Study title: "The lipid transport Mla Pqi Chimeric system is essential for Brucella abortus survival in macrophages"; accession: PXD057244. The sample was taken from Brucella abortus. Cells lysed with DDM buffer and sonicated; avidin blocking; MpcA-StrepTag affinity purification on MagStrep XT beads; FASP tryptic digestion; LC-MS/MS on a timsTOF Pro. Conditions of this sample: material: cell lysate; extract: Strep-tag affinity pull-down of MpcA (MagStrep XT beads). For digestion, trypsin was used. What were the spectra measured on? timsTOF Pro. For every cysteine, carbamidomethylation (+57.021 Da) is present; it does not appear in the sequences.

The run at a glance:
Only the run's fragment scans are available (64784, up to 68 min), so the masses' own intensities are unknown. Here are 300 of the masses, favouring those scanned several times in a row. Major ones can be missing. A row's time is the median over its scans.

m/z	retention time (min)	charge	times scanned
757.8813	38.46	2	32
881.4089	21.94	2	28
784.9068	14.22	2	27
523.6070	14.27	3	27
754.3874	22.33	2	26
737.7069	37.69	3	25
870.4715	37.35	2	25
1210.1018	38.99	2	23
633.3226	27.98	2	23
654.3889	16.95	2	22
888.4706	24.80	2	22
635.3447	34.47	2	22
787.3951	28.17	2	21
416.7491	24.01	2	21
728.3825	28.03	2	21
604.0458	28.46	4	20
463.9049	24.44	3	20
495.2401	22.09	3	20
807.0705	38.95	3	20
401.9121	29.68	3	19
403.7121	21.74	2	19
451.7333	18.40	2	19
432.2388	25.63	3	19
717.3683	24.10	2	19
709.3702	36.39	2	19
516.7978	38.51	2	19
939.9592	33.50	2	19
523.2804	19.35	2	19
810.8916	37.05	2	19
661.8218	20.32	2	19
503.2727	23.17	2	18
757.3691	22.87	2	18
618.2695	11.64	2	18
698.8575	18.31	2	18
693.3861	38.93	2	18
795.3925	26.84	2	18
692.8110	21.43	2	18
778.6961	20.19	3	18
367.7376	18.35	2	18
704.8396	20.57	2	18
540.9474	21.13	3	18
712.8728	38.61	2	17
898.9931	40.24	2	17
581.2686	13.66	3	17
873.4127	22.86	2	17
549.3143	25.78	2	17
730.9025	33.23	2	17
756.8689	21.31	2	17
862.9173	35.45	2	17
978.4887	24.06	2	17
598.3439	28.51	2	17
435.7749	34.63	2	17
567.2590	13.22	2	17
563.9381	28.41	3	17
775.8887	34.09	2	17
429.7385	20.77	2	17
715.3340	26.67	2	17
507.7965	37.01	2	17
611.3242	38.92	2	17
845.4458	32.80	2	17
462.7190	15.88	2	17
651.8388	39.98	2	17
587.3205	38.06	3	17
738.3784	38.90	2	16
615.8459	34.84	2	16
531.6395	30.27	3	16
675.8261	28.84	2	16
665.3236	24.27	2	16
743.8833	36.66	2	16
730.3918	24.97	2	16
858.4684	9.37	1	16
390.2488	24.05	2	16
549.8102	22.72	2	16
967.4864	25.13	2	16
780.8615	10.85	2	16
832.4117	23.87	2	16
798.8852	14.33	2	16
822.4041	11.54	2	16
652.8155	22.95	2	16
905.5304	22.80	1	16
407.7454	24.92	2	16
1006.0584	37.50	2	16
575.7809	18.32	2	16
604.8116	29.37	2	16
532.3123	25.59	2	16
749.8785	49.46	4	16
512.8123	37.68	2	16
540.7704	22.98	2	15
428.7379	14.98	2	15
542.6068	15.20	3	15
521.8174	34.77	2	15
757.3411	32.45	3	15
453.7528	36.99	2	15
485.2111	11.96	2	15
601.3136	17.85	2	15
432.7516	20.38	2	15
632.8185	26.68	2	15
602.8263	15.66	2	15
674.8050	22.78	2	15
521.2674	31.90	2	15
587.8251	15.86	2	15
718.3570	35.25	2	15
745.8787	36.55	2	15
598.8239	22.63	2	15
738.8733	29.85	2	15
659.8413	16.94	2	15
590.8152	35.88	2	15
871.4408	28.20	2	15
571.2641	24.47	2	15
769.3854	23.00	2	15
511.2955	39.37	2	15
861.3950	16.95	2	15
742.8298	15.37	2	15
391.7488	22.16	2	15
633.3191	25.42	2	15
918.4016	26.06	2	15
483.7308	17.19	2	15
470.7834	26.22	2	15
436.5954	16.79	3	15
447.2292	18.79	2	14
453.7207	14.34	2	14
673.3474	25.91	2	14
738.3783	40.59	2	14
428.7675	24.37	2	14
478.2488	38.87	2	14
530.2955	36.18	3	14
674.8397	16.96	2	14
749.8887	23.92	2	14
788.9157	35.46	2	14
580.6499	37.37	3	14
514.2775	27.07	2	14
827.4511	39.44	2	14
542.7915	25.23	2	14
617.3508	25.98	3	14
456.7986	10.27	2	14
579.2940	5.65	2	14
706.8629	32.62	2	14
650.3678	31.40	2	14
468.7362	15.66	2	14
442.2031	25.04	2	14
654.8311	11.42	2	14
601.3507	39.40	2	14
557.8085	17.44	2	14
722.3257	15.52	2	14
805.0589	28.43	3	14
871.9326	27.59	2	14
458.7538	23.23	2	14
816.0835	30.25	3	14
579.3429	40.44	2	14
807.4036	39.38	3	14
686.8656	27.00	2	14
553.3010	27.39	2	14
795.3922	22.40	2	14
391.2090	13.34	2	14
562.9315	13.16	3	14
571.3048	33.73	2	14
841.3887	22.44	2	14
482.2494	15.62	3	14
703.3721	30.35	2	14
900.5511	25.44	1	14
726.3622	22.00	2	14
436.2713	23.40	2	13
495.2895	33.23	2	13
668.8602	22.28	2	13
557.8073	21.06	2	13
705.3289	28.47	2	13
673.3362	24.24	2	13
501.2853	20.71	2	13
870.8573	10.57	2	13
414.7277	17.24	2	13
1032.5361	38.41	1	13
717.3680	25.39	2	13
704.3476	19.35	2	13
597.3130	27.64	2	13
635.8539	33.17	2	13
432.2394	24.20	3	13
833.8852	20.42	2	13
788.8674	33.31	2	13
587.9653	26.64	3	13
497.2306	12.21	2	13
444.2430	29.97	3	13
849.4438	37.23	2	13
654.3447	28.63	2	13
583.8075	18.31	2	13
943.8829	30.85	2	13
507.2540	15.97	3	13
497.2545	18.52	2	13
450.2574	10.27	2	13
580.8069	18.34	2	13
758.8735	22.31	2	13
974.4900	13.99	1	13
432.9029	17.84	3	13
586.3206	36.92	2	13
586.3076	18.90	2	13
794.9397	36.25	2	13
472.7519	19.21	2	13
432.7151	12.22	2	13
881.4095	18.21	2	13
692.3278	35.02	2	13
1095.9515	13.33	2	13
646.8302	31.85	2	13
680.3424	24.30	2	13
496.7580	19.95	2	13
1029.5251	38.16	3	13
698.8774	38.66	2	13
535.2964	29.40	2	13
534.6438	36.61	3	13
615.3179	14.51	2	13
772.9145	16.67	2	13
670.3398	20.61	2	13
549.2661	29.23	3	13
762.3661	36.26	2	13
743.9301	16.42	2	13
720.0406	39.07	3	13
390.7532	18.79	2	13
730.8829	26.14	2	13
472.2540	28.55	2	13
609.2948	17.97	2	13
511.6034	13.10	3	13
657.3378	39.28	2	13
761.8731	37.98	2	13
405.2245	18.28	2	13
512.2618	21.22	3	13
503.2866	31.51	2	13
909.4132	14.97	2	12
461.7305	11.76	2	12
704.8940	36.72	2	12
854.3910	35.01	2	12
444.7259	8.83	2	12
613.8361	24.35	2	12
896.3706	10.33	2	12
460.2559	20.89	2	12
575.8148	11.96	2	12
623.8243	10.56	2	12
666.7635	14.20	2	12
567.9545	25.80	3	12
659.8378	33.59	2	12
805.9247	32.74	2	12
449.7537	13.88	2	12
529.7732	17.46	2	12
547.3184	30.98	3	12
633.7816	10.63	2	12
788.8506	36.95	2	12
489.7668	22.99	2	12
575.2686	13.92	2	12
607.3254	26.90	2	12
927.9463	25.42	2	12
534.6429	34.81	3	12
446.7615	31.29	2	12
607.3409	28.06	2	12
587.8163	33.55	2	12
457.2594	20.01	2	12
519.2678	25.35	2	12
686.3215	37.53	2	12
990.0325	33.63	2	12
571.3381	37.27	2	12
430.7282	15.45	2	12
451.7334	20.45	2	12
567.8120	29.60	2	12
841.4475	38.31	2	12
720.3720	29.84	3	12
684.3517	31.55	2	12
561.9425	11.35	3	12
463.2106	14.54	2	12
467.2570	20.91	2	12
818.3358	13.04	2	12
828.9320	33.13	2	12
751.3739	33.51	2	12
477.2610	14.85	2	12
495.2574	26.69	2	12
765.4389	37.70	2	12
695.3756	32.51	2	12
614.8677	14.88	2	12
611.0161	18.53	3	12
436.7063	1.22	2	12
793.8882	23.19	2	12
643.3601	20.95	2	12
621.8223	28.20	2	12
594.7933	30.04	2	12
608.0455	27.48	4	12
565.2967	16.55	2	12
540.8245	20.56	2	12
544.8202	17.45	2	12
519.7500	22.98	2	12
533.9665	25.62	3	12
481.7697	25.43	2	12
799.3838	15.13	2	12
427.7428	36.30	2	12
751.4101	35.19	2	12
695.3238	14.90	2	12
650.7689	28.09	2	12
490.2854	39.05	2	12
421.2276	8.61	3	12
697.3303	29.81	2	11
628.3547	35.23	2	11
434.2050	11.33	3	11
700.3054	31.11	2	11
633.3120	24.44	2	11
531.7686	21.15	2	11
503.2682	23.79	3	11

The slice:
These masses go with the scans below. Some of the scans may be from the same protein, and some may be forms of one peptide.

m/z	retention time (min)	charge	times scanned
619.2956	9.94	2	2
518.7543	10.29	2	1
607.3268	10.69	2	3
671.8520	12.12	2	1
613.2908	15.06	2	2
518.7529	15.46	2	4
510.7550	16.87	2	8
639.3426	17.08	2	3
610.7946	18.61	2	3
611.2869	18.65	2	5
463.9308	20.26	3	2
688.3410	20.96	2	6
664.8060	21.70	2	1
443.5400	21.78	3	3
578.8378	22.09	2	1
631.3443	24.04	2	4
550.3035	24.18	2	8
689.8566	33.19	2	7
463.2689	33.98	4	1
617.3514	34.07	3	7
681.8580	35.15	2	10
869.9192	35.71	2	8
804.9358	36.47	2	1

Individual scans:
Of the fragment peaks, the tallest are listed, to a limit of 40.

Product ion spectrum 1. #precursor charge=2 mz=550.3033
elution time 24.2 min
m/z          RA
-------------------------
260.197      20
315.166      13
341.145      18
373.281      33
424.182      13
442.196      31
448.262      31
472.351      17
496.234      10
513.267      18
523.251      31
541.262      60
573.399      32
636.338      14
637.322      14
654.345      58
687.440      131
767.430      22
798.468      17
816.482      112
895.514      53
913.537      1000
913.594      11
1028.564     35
First choice: ADPENTVILK
Probability correct: 99%
Source protein: Probable peptidyl-prolyl cis-trans isomerase (ppi, Q57D43)
Peaks accounted for: 260.197 [y2], 373.281 [y3], 472.351 [y4], 573.399 [y5], 687.440 [y6], 816.482 [y7], 913.537 [y8], 1028.564 [y9], 798.468 [y7-18], 448.262 [y8-18^2], 315.166 [int. NTV], 341.145 [int. PEN], 442.196 [int. PENT], 541.262 [int. PENTV], 654.345 [int. PENTVI]

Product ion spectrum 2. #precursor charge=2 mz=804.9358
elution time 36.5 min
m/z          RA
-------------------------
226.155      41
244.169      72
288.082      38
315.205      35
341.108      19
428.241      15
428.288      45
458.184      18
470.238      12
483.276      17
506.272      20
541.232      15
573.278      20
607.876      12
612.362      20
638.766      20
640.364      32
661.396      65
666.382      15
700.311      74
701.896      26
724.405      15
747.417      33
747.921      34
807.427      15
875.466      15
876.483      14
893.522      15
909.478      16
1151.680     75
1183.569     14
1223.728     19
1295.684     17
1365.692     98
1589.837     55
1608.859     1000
First choice: DGDVALEIRPDLAPK
Probability correct: 99%
Source protein: Probable peptidyl-prolyl cis-trans isomerase (ppi, Q57D43)
Peaks accounted for: 244.169 [y2], 315.205 [y3], 428.288 [y4], 640.364 [y6], 1151.680 [y10], 661.396 [y12^2], 747.417 [y14^2], 288.082 [b3], 458.184 [b5], 700.311 [b7], 1365.692 [b13], 226.155 [y2-18], 1608.859 [p], 747.921 [y14^2+i]

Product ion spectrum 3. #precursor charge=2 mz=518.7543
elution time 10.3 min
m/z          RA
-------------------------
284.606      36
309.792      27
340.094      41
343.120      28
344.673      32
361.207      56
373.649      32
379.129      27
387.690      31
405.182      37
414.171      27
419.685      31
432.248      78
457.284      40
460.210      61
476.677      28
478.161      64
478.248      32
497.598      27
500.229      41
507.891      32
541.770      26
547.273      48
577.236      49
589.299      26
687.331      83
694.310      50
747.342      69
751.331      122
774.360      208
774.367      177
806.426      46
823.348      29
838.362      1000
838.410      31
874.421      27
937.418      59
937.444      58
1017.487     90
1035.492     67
First choice: VVSGM[+15.9949]DAVDK
Probability correct: 99%
Source protein: Probable peptidyl-prolyl cis-trans isomerase (ppi, Q57D43)
Peaks accounted for: 361.207 [y3], 432.248 [y4], 547.273 [y5], 694.310 [y6], 751.331 [y7], 838.362 [y8], 419.685 [y8^2], 687.331 [y7-64], 774.367 [y8-64], 460.210 [y9-18^2]

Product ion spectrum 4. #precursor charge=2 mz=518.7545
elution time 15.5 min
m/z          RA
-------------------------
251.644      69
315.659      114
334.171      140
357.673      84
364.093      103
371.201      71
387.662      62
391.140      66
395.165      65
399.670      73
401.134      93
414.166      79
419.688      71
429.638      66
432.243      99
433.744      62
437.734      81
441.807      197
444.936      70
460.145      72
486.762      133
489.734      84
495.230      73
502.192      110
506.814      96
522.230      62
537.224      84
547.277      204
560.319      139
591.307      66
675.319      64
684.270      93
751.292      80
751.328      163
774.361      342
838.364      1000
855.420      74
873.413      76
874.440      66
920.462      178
The same precursor as scan 3, but 5 min later. The peaks in common include scan 3's y4, y5, y7, y8 and y8^2.
First choice: VVSGM[+15.9949]DAVDK
Probability correct: 90%
Source protein: Probable peptidyl-prolyl cis-trans isomerase (ppi, Q57D43)
Peaks accounted for: 432.243 [y4], 547.277 [y5], 751.328 [y7], 838.364 [y8], 419.688 [y8^2], 774.361 [y8-64]

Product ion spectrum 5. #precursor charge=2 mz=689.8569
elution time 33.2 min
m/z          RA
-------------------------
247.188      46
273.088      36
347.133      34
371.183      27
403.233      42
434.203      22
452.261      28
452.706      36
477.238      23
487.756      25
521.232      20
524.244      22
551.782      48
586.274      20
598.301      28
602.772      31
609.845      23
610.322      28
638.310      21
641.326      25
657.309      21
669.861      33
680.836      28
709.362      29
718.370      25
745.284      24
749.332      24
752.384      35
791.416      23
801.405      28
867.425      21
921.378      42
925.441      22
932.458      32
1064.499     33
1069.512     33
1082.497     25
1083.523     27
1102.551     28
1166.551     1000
First choice: VIPGFM[+15.9949]AQTGDVK
Probability correct: 90%
Source protein: Probable peptidyl-prolyl cis-trans isomerase (ppi, Q57D43)
Peaks accounted for: 718.370 [y7], 1069.512 [y10], 1166.551 [y11], 801.405 [y8-64], 1102.551 [y11-64]

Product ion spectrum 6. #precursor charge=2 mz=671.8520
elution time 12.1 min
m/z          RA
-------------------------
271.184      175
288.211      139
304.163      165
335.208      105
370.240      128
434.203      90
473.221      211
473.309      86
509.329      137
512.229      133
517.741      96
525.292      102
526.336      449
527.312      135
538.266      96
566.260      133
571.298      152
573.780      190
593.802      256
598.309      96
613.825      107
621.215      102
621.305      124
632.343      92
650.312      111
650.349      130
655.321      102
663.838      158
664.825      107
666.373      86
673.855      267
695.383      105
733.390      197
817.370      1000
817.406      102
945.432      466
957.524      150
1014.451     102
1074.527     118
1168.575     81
First choice: GVLKQPASEEER
Probability correct: 90%
Source protein: ATP synthase protein I (BruAb1_0406, Q57EY1)
Peaks accounted for: 304.163 [y2], 817.370 [y7], 945.432 [y8], 473.221 [y8^2], 593.802 [y10^2], 526.336 [b5], 1168.575 [b11]

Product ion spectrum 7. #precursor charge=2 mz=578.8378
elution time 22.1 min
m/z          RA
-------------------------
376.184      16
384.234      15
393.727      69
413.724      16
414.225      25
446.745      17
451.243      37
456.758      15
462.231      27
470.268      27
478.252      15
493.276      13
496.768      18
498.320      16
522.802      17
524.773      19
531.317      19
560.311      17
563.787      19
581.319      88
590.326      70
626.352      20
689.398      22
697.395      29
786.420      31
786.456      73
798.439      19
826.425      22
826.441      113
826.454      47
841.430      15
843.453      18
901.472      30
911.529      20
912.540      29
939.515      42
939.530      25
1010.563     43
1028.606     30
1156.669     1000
First choice: LNRLEAELAK
Probability correct: 99%
Source protein: ATP synthase protein I (BruAb1_0406, Q57EY1)
Peaks accounted for: 531.317 [y5], 384.234 [b3], 626.352 [b5], 697.395 [b6], 826.441 [b7], 413.724 [b7^2], 939.530 [b8], 470.268 [b8^2], 1010.563 [b9], 911.529 [y8-18], 456.758 [y8-17^2], 1156.669 [p]

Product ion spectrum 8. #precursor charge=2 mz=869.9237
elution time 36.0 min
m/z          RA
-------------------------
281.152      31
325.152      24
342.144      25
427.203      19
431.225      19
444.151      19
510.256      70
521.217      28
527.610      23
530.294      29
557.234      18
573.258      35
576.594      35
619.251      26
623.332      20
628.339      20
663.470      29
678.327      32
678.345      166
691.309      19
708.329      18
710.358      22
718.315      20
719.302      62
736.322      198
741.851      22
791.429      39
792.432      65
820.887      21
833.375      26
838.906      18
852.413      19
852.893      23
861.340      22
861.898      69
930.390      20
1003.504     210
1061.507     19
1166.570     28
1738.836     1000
First choice: VGTGGSNYPDLPAEFSK
Probability correct: 90%
Source protein: Probable peptidyl-prolyl cis-trans isomerase (ppi, Q57D43)
Peaks accounted for: 510.256 [y4], 678.345 [y6], 791.429 [y7], 1003.504 [y9], 1166.570 [y10], 573.258 [b7], 736.322 [b8], 833.375 [b9], 718.315 [b8-18], 719.302 [b8-17], 930.390 [b10-18], 708.329 [a8]

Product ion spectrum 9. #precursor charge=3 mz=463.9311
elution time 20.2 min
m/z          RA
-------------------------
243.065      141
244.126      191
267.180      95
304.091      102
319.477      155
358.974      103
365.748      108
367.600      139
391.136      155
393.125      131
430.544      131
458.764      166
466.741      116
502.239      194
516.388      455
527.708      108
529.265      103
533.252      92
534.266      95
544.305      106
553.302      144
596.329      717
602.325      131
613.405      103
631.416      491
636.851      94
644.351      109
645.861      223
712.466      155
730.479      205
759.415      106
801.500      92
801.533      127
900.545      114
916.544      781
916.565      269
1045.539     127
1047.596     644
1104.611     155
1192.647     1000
Compared with scan 3, this peptide measures about 353.28 Da heavier. Moved by the same mass, divided by the ion's charge: that scan's y6 to 1047.596 (y9 here), y7 to 1104.611 (y10 here), y8^2 to 596.329 (y11^2 here).
First choice: VVSGMDAVDKIKK
Probability correct: 99%
Source protein: Probable peptidyl-prolyl cis-trans isomerase (ppi, Q57D43)
Peaks accounted for: 516.388 [y4], 631.416 [y5], 730.479 [y6], 365.748 [y6^2], 801.533 [y7], 916.544 [y8], 1047.596 [y9], 1104.611 [y10], 596.329 [y11^2], 645.861 [y12^2], 613.405 [y5-18], 712.466 [y6-18], 544.305 [y10-17^2], 636.851 [y12-18^2]

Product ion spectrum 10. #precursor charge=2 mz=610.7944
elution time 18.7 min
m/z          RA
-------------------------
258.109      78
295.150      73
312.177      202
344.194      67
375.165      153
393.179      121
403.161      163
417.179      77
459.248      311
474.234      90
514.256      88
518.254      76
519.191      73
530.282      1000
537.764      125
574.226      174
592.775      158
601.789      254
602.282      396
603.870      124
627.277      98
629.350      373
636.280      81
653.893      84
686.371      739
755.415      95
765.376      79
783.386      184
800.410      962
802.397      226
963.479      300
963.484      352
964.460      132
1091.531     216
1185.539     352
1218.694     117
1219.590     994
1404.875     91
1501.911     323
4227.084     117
First choice: EGAYNGVAFHR
Probability correct: 99%
Source protein: Probable peptidyl-prolyl cis-trans isomerase (ppi, Q57D43)
Peaks accounted for: 312.177 [y2], 459.248 [y3], 530.282 [y4], 629.350 [y5], 686.371 [y6], 800.410 [y7], 963.479 [y8], 1091.531 [y10], 258.109 [b3], 295.150 [y2-17], 783.386 [y7-17], 537.764 [y10-17^2], 403.161 [b4-18], 574.226 [b6-18], 601.789 [p-18^2], 602.282 [p-17^2]

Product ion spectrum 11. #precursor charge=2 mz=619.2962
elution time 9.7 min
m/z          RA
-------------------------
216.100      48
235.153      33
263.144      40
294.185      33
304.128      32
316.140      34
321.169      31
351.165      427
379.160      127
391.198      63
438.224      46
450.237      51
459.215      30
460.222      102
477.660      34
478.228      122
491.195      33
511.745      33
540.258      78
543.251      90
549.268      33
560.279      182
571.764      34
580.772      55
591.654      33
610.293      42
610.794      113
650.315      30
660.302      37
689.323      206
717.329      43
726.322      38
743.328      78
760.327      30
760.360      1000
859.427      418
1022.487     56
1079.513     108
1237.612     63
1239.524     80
First choice: SAGYVAEQGNNK
Probability correct: 99%
Source protein: ATP synthase protein I (BruAb1_0406, Q57EY1)
Peaks accounted for: 560.279 [y5], 689.323 [y6], 760.360 [y7], 859.427 [y8], 1022.487 [y9], 511.745 [y9^2], 1079.513 [y10], 540.258 [y10^2], 216.100 [b3], 379.160 [b4], 478.228 [b5], 549.268 [b6], 543.251 [y5-17], 743.328 [y7-17], 460.222 [b5-18], 660.302 [b7-18], 351.165 [a4], 450.237 [a5], 610.293 [p-18^2], 391.198 [int. AGYV]

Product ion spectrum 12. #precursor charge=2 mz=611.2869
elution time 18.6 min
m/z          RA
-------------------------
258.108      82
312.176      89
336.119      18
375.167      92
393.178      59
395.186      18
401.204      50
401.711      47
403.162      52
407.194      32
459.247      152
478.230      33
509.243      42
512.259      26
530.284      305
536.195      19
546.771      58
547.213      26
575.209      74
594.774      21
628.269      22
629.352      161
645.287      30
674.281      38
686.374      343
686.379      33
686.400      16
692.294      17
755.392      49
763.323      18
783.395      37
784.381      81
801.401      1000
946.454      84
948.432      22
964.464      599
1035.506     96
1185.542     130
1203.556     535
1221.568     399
Against scan 10, this peptide measures about 0.98 Da heavier. Recurring here: that scan's b3, y2, y3, y4, y5 and y6. Moved by the same mass: scan 10's y7 to 801.401, y8 to 964.464.
First choice: EGAYN[+0.9840]GVAFHR
Probability correct: 99%
Source protein: Probable peptidyl-prolyl cis-trans isomerase (ppi, Q57D43)
Peaks accounted for: 312.176 [y2], 459.247 [y3], 530.284 [y4], 629.352 [y5], 686.374 [y6], 801.401 [y7], 401.204 [y7^2], 964.464 [y8], 1035.506 [y9], 546.771 [y10^2], 258.108 [b3], 536.195 [b5], 692.294 [b7], 763.323 [b8], 784.381 [y7-17], 403.162 [b4-18], 575.209 [b6-18], 674.281 [b7-18], 1221.568 [p], 336.119 [int. YN[+0.9840]G]

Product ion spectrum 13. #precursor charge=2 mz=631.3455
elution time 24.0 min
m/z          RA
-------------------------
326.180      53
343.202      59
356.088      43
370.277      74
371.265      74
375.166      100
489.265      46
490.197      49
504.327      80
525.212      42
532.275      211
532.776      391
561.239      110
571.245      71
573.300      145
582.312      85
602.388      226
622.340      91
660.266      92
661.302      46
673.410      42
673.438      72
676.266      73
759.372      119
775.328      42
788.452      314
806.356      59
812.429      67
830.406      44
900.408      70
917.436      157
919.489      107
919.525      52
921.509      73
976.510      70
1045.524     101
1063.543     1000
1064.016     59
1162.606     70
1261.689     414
Relative to scan 9, this peptide measures about 128.10 Da lighter. Shifted by that mass, divided by the ion's charge: scan 9's y6 to 602.388 (y5 here), y8 to 788.452 (y7 here), y9 to 919.489 (y8 here), y10 to 976.510 (y9 here), y11^2 to 532.275 (y10^2 here).
First choice: VVSGMDAVDKIK
Probability correct: 99%
Source protein: Probable peptidyl-prolyl cis-trans isomerase (ppi, Q57D43)
Peaks accounted for: 602.388 [y5], 788.452 [y7], 919.489 [y8], 976.510 [y9], 1063.543 [y10], 532.275 [y10^2], 1162.606 [y11], 343.202 [b4], 759.372 [b8], 371.265 [y3-17], 1045.524 [y10-18], 573.300 [y11-17^2], 571.245 [b6-18], 622.340 [p-18^2], 375.166 [int. VSGM]

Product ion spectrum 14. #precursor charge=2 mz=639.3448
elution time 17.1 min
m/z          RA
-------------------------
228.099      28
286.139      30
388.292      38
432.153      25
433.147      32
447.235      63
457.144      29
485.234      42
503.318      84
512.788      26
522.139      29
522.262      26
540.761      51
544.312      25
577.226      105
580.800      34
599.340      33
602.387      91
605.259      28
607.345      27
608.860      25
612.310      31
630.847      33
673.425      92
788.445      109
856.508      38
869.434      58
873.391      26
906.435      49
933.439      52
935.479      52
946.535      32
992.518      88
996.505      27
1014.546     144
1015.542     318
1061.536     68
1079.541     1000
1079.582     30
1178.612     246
Against scan 13, the neutral mass is about 16.00 Da heavier. Shared peaks include that scan's y5 and y7. Moved by the same mass: that scan's y8 to 935.479, y10 to 1079.541, y11 to 1178.612.
First choice: VVSGM[+15.9949]DAVDKIK
Probability correct: 99%
Source protein: Probable peptidyl-prolyl cis-trans isomerase (ppi, Q57D43)
Peaks accounted for: 388.292 [y3], 503.318 [y4], 602.387 [y5], 673.425 [y6], 788.445 [y7], 935.479 [y8], 1079.541 [y10], 1178.612 [y11], 605.259 [b6], 1015.542 [y10-64], 1061.536 [y10-18], 580.800 [y11-18^2], 607.345 [p-64^2], 286.139 [int. DAV]

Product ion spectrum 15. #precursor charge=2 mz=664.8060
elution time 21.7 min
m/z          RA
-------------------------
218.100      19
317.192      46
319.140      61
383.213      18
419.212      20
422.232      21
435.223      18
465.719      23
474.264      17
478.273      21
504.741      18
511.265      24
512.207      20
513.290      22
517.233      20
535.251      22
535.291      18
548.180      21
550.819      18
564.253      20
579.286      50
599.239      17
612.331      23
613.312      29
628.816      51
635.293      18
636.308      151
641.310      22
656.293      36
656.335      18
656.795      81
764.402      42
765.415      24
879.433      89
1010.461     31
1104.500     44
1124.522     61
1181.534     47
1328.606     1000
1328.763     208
First choice: FGNMDKGFDAAR
Probability correct: 99%
Source protein: Probable peptidyl-prolyl cis-trans isomerase (ppi, Q57D43)
Peaks accounted for: 317.192 [y3], 579.286 [y5], 636.308 [y6], 764.402 [y7], 879.433 [y8], 1010.461 [y9], 1181.534 [y11], 319.140 [b3], 548.180 [b5-17], 656.293 [p-17^2], 1328.606 [p]

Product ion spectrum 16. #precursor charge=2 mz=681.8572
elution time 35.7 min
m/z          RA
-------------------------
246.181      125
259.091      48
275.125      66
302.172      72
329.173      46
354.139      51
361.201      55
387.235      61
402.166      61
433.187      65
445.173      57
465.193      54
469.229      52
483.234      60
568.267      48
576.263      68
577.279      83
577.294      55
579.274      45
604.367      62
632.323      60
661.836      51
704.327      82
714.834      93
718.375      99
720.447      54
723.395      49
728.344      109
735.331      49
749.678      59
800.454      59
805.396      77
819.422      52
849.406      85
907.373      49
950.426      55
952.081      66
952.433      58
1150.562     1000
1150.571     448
First choice: VIPGFMAQTGDVK
Probability correct: 99%
Source protein: Probable peptidyl-prolyl cis-trans isomerase (ppi, Q57D43)
Peaks accounted for: 246.181 [y2], 361.201 [y3], 718.375 [y7], 849.406 [y8], 1150.562 [y11], 632.323 [y12^2], 433.187 [int. PGFM]

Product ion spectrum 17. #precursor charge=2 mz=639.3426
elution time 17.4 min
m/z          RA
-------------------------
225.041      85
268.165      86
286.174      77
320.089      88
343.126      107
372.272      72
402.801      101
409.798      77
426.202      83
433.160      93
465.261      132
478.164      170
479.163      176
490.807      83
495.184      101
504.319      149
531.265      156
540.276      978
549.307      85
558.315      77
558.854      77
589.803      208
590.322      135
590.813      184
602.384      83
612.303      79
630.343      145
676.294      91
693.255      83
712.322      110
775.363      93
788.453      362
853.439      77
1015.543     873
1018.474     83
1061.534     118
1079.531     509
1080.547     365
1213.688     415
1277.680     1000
Same precursor as scan 14 and at about the same time. Shared peaks include scan 14's y5, y7 and y10.
First choice: VVSGM[+15.9949]DAVDKIK
Probability correct: 99%
Source protein: Probable peptidyl-prolyl cis-trans isomerase (ppi, Q57D43)
Peaks accounted for: 602.384 [y5], 788.453 [y7], 1079.531 [y10], 540.276 [y10^2], 589.803 [y11^2], 286.174 [b3], 676.294 [b7], 775.363 [b8], 1018.474 [b10], 1015.543 [y10-64], 1061.534 [y10-18], 531.265 [y10-18^2], 268.165 [b3-18], 630.343 [p-18^2], 320.089 [int. GM[+15.9949]D]

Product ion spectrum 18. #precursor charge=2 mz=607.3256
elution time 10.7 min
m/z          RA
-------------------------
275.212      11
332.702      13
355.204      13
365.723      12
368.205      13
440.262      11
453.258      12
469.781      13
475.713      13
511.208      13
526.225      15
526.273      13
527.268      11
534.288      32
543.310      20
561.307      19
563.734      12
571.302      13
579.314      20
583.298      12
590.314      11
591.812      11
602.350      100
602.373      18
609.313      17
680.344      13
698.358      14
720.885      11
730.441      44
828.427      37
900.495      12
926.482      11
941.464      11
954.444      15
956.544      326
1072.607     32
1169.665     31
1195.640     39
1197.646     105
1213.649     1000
First choice: GAEPEKPSGTIK
Probability correct: 90%
Source protein: ATP synthase protein I (BruAb1_0406, Q57EY1)
Peaks accounted for: 602.350 [y6], 730.441 [y7], 365.723 [y7^2], 956.544 [y9], 954.444 [b10], 534.288 [y10-18^2]

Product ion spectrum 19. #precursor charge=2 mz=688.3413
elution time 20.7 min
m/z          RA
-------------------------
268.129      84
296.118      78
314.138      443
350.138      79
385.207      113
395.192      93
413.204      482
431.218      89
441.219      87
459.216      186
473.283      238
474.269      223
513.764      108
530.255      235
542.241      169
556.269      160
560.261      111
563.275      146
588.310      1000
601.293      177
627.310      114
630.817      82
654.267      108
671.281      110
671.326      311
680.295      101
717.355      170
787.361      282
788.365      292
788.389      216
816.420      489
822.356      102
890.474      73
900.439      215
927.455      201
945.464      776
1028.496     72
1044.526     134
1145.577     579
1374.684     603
First choice: EIEKNGMDGARR
Probability correct: 30%
Not ruled out: none of these 70%
Source protein: Probable lipid II flippase MurJ (mviN, Q57FN1), if the peptide is right
Peaks accounted for: 671.326 [b6], 601.293 [b11^2]

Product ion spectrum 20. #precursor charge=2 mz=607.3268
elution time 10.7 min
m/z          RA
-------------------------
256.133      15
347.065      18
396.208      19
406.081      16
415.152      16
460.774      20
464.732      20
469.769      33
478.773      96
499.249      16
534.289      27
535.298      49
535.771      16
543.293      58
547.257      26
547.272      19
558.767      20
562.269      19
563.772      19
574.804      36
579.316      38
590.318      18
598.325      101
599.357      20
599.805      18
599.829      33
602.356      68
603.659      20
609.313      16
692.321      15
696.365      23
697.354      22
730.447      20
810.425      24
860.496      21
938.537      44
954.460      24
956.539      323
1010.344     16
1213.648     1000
The same precursor as scan 18 and at about the same time. Recurring here: scan 18's b10, y6, y7 and y9.
First choice: GAEPEKPSGTIK
Probability correct: 90%
Source protein: ATP synthase protein I (BruAb1_0406, Q57EY1)
Peaks accounted for: 602.356 [y6], 730.447 [y7], 956.539 [y9], 478.773 [y9^2], 543.293 [y10^2], 954.460 [b10], 938.537 [y9-18], 469.769 [y9-18^2], 534.289 [y10-18^2], 692.321 [b7-17], 598.325 [p-18^2], 1213.648 [p]

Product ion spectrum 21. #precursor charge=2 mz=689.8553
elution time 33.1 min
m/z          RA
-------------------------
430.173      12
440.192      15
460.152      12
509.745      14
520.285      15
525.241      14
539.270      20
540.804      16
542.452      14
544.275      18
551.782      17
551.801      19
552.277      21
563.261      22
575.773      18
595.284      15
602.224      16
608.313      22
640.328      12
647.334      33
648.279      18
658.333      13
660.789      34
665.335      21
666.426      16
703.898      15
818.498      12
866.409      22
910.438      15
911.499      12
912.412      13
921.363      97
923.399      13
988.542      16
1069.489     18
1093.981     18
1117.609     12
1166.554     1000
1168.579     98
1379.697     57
First choice: VIPGFM[+15.9949]AQTGDVK
Probability correct: 90%
Source protein: Probable peptidyl-prolyl cis-trans isomerase (ppi, Q57D43)
Peaks accounted for: 647.334 [y6], 1069.489 [y10], 1166.554 [y11], 640.328 [y12^2], 648.279 [int. PGFM[+15.9949]AQ]

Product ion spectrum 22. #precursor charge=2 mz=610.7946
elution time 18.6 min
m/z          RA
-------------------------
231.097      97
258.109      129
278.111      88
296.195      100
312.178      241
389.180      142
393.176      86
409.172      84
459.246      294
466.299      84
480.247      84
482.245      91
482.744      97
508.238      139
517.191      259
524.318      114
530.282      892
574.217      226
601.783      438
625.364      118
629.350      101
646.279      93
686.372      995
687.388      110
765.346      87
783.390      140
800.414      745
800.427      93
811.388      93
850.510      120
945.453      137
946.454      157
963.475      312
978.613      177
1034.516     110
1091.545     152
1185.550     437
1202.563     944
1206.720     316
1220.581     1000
The same precursor as scan 10 and at about the same time. The peaks in common include that scan's y2, y3, y4, y5, y6, y7, y8 and y10.
First choice: EGAYNGVAFHR
Probability correct: 99%
Source protein: Probable peptidyl-prolyl cis-trans isomerase (ppi, Q57D43)
Peaks accounted for: 312.178 [y2], 459.246 [y3], 530.282 [y4], 629.350 [y5], 686.372 [y6], 800.414 [y7], 963.475 [y8], 482.245 [y8^2], 1034.516 [y9], 1091.545 [y10], 258.109 [b3], 783.390 [y7-17], 946.454 [y8-17], 574.217 [b6-18], 601.783 [p-18^2], 1220.581 [p], 278.111 [int. YN], 482.744 [y8^2+i]
Probably co-isolated: EEAPVVVEKPKPAVNPK (3+, m/z 611.02): 625.364 [y6], 850.510 [y8], 978.613 [y9], 1206.720 [y11]

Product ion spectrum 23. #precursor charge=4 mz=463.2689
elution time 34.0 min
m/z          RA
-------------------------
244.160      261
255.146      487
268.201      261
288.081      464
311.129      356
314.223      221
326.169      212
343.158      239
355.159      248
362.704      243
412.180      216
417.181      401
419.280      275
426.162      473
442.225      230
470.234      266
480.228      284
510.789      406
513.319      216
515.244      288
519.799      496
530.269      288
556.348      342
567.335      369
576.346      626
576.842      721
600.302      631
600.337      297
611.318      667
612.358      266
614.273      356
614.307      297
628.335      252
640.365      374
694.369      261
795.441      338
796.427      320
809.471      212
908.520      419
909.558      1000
First choice: LKDGDVALEIRPDLAPK
Probability correct: 90%
Source protein: Probable peptidyl-prolyl cis-trans isomerase (ppi, Q57D43)
Peaks accounted for: 640.365 [y6], 909.558 [y8], 519.799 [y9^2], 576.346 [y10^2], 628.335 [b6], 567.335 [y10-18^2], 796.427 [y15-17^2], 795.441 [b15-17^2], 600.337 [a6]

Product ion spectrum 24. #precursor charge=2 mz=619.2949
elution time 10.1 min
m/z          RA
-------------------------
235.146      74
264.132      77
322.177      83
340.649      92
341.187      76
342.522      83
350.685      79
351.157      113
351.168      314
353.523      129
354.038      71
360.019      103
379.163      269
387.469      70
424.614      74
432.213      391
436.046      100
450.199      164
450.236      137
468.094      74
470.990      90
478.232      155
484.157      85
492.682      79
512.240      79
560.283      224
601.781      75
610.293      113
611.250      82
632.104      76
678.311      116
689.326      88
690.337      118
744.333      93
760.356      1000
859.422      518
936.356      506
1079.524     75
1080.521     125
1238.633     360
Same precursor as scan 11 and at about the same time. Shared peaks include scan 11's b4, b5, y5, y6, y7, y8 and y10.
First choice: SAGYVAEQGNNK
Probability correct: 99%
Source protein: ATP synthase protein I (BruAb1_0406, Q57EY1)
Peaks accounted for: 432.213 [y4], 560.283 [y5], 689.326 [y6], 760.356 [y7], 859.422 [y8], 1079.524 [y10], 379.163 [b4], 478.232 [b5], 678.311 [b7], 351.168 [a4], 450.236 [a5], 610.293 [p-18^2]

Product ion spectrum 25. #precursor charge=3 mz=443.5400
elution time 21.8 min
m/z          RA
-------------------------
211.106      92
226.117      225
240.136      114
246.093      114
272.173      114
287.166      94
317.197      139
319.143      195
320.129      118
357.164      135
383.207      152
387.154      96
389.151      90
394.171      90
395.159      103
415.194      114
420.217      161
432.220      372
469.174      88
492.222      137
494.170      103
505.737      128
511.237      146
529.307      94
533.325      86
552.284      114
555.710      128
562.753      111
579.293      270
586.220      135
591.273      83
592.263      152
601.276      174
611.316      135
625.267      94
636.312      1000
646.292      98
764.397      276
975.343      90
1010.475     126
The same neutral mass as scan 15, at another charge and at about the same time. Recurring here: scan 15's b3, y3, y5, y6, y7 and y9.
First choice: FGNMDKGFDAAR
Probability correct: 99%
Source protein: Probable peptidyl-prolyl cis-trans isomerase (ppi, Q57D43)
Peaks accounted for: 317.197 [y3], 432.220 [y4], 579.293 [y5], 636.312 [y6], 764.397 [y7], 1010.475 [y9], 505.737 [y9^2], 562.753 [y10^2], 591.273 [y11^2], 319.143 [b3], 415.194 [y4-17], 246.093 [int. NM]

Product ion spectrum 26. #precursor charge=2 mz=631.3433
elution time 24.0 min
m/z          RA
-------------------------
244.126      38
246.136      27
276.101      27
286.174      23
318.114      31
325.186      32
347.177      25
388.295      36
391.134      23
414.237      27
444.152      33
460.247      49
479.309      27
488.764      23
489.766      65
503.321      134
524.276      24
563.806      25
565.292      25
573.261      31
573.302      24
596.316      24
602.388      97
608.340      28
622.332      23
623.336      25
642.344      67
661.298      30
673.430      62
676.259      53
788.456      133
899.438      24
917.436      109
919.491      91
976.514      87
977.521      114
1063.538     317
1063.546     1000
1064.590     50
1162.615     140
Same precursor as scan 13 and at about the same time. Recurring here: scan 13's y5, y7, y8, y9, y10 and y11.
First choice: VVSGMDAVDKIK
Probability correct: 99%
Source protein: Probable peptidyl-prolyl cis-trans isomerase (ppi, Q57D43)
Peaks accounted for: 388.295 [y3], 503.321 [y4], 602.388 [y5], 673.430 [y6], 788.456 [y7], 919.491 [y8], 460.247 [y8^2], 976.514 [y9], 488.764 [y9^2], 1063.546 [y10], 1162.615 [y11], 286.174 [b3], 573.302 [y11-17^2], 325.186 [b4-18], 622.332 [p-18^2], 276.101 [int. SGM], 318.114 [int. MDA], 414.237 [int. AVDK]

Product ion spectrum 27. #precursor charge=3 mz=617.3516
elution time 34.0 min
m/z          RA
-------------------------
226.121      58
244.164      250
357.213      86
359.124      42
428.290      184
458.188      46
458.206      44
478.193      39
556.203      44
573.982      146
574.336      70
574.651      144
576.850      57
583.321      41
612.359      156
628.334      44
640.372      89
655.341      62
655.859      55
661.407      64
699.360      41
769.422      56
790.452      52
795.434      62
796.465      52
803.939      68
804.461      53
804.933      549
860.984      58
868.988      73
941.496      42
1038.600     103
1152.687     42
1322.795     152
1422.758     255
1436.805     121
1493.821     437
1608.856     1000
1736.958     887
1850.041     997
Against scan 2, this peptide measures about 241.18 Da heavier. Shared peaks include that scan's y2, y4, y6 and y12^2. Moved by the same mass: that scan's b5 to 699.360 (b7 here), b7 to 941.496 (b9 here).
First choice: LKDGDVALEIRPDLAPK
Probability correct: 99%
Source protein: Probable peptidyl-prolyl cis-trans isomerase (ppi, Q57D43)
Peaks accounted for: 244.164 [y2], 428.290 [y4], 640.372 [y6], 796.465 [y7], 1038.600 [y9], 661.407 [y12^2], 1436.805 [y13], 1493.821 [y14], 1608.856 [y15], 804.933 [y15^2], 1736.958 [y16], 868.988 [y16^2], 357.213 [b3], 628.334 [b6], 699.360 [b7], 941.496 [b9], 1422.758 [b13], 803.939 [b15^2], 795.434 [b8-17], 1850.041 [p]

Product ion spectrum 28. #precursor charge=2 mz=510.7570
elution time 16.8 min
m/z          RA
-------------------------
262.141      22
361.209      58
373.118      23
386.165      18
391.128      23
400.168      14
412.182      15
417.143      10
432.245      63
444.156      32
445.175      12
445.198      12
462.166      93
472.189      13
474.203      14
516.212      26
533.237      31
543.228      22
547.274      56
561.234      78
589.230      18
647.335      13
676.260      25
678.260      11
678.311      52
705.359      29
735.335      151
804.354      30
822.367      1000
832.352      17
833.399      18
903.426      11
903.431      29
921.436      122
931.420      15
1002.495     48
Compared with scan 3, the neutral mass is about 15.99 Da lighter. The peaks in common include scan 3's y3, y4 and y5. Moved by the same mass: that scan's y6 to 678.311, y7 to 735.335, y8 to 822.367.
First choice: VVSGMDAVDK
Probability correct: 99%
Source protein: Probable peptidyl-prolyl cis-trans isomerase (ppi, Q57D43)
Peaks accounted for: 262.141 [y2], 361.209 [y3], 432.245 [y4], 547.274 [y5], 678.311 [y6], 735.335 [y7], 822.367 [y8], 921.436 [y9], 804.354 [y8-18], 903.426 [y9-18], 391.128 [int. SGMD]

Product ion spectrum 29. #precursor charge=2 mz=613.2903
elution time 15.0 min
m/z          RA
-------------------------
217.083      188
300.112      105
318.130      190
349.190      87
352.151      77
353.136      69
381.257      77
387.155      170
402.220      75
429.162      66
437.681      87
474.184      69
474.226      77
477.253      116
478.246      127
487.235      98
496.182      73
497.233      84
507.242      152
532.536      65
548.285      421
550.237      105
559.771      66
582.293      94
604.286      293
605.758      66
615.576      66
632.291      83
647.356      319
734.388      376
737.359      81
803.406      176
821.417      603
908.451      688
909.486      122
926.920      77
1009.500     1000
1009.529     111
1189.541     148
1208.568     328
First choice: SETSSSVAQAMK
Probability correct: 99%
Source protein: ATP synthase protein I (BruAb1_0406, Q57EY1)
Peaks accounted for: 349.190 [y3], 477.253 [y4], 548.285 [y5], 647.356 [y6], 734.388 [y7], 821.417 [y8], 908.451 [y9], 1009.500 [y10], 217.083 [b2], 318.130 [b3], 803.406 [y8-18], 387.155 [b4-18], 474.184 [b5-18], 604.286 [p-18^2]

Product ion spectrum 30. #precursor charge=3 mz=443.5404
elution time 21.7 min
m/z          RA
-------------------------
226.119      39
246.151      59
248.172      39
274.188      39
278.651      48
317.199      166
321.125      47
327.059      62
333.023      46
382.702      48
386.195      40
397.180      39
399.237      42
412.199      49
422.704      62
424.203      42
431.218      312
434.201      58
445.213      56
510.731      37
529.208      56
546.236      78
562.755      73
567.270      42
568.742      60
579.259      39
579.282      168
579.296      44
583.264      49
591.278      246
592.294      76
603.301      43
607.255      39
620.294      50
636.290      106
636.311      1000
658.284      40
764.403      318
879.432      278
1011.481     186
Same precursor as scan 25 and at about the same time. Shared peaks include scan 25's y3, y5, y6, y7, y10^2 and y11^2.
First choice: FGNMDKGFDAAR
Probability correct: 99%
Source protein: Probable peptidyl-prolyl cis-trans isomerase (ppi, Q57D43)
Peaks accounted for: 317.199 [y3], 579.282 [y5], 636.311 [y6], 764.403 [y7], 382.702 [y7^2], 879.432 [y8], 562.755 [y10^2], 591.278 [y11^2], 431.218 [y8-18^2], 568.742 [b11-18^2]

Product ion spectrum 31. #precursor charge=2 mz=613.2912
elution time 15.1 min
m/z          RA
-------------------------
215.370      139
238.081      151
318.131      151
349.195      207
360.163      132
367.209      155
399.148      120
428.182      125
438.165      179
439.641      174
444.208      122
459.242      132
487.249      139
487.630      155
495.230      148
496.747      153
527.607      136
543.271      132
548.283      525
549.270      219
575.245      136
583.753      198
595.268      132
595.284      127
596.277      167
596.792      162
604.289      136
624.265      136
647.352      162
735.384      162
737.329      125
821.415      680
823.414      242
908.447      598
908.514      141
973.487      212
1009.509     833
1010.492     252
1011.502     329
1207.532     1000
Same precursor as scan 29 and at about the same time. The peaks in common include that scan's b3, y3, y5, y6, y8, y9 and y10.
First choice: SETSSSVAQAMK
Probability correct: 99%
Source protein: ATP synthase protein I (BruAb1_0406, Q57EY1)
Peaks accounted for: 349.195 [y3], 548.283 [y5], 647.352 [y6], 821.415 [y8], 908.447 [y9], 1009.509 [y10], 318.131 [b3], 604.289 [p-18^2]

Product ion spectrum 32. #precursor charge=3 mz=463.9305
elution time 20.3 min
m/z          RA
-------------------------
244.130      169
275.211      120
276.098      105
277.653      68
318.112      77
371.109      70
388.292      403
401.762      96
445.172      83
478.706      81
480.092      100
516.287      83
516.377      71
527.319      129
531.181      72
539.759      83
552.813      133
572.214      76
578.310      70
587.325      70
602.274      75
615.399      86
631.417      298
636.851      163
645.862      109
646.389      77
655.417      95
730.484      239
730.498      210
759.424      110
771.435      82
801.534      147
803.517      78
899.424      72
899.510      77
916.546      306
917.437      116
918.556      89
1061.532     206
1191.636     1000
Same precursor as scan 9 and at about the same time. Recurring here: scan 9's y4, y5, y6, y7, y8 and y12^2.
First choice: VVSGMDAVDKIKK
Probability correct: 99%
Source protein: Probable peptidyl-prolyl cis-trans isomerase (ppi, Q57D43)
Peaks accounted for: 275.211 [y2], 388.292 [y3], 516.377 [y4], 631.417 [y5], 730.484 [y6], 801.534 [y7], 916.546 [y8], 552.813 [y10^2], 1191.636 [y11], 645.862 [y12^2], 899.510 [y8-17], 587.325 [y11-18^2], 636.851 [y12-18^2], 244.130 [int. DK], 318.112 [int. MDA]

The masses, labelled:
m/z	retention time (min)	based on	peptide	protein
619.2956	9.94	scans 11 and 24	SAGYVAEQGNNK	ATP synthase protein I (Q57EY1)
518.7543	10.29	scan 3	VVSGM[+15.9949]DAVDK	ppi
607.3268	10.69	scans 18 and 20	GAEPEKPSGTIK	ATP synthase protein I (Q57EY1)
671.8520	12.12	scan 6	GVLKQPASEEER	ATP synthase protein I (Q57EY1)
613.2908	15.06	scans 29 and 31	SETSSSVAQAMK	ATP synthase protein I (Q57EY1)
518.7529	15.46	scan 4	VVSGM[+15.9949]DAVDK	ppi
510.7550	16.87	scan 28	VVSGMDAVDK	ppi
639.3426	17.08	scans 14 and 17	VVSGM[+15.9949]DAVDKIK	ppi
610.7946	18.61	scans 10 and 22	EGAYNGVAFHR	ppi
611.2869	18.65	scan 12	EGAYN[+0.9840]GVAFHR	ppi
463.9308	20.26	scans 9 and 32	VVSGMDAVDKIKK	ppi
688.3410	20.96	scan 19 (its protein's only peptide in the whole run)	EIEKNGMDGARR (only a guess)	mviN, if the peptide is right (rests on one peptide)
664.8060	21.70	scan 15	FGNMDKGFDAAR	ppi
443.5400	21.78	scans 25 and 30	FGNMDKGFDAAR	ppi
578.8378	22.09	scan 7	LNRLEAELAK	ATP synthase protein I (Q57EY1)
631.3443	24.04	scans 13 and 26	VVSGMDAVDKIK	ppi
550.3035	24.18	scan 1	ADPENTVILK	ppi
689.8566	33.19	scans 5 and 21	VIPGFM[+15.9949]AQTGDVK	ppi
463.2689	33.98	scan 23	LKDGDVALEIRPDLAPK	ppi
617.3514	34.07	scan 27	LKDGDVALEIRPDLAPK	ppi
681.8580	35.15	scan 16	VIPGFMAQTGDVK	ppi
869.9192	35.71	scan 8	VGTGGSNYPDLPAEFSK	ppi
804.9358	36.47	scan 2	DGDVALEIRPDLAPK	ppi

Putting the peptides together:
- Scans 1, 2, 3, 4, 5, 8, 9, 10, 12, 13, 14, 15, 16, 17, 21, 22, 23, 25, 26, 27, 28, 30 and 32: 10 peptides of Probable peptidyl-prolyl cis-trans isomerase (ppi, Q57D43). These scans cover residues 27-53, 64-116 and 159-171 of its 196 residues.
- Scans 6, 7, 11, 18, 20, 24, 29 and 31: 5 peptides of ATP synthase protein I (BruAb1_0406, Q57EY1). These scans cover residues 4-15, 30-39, 41-64 and 112-123 of its 132 residues.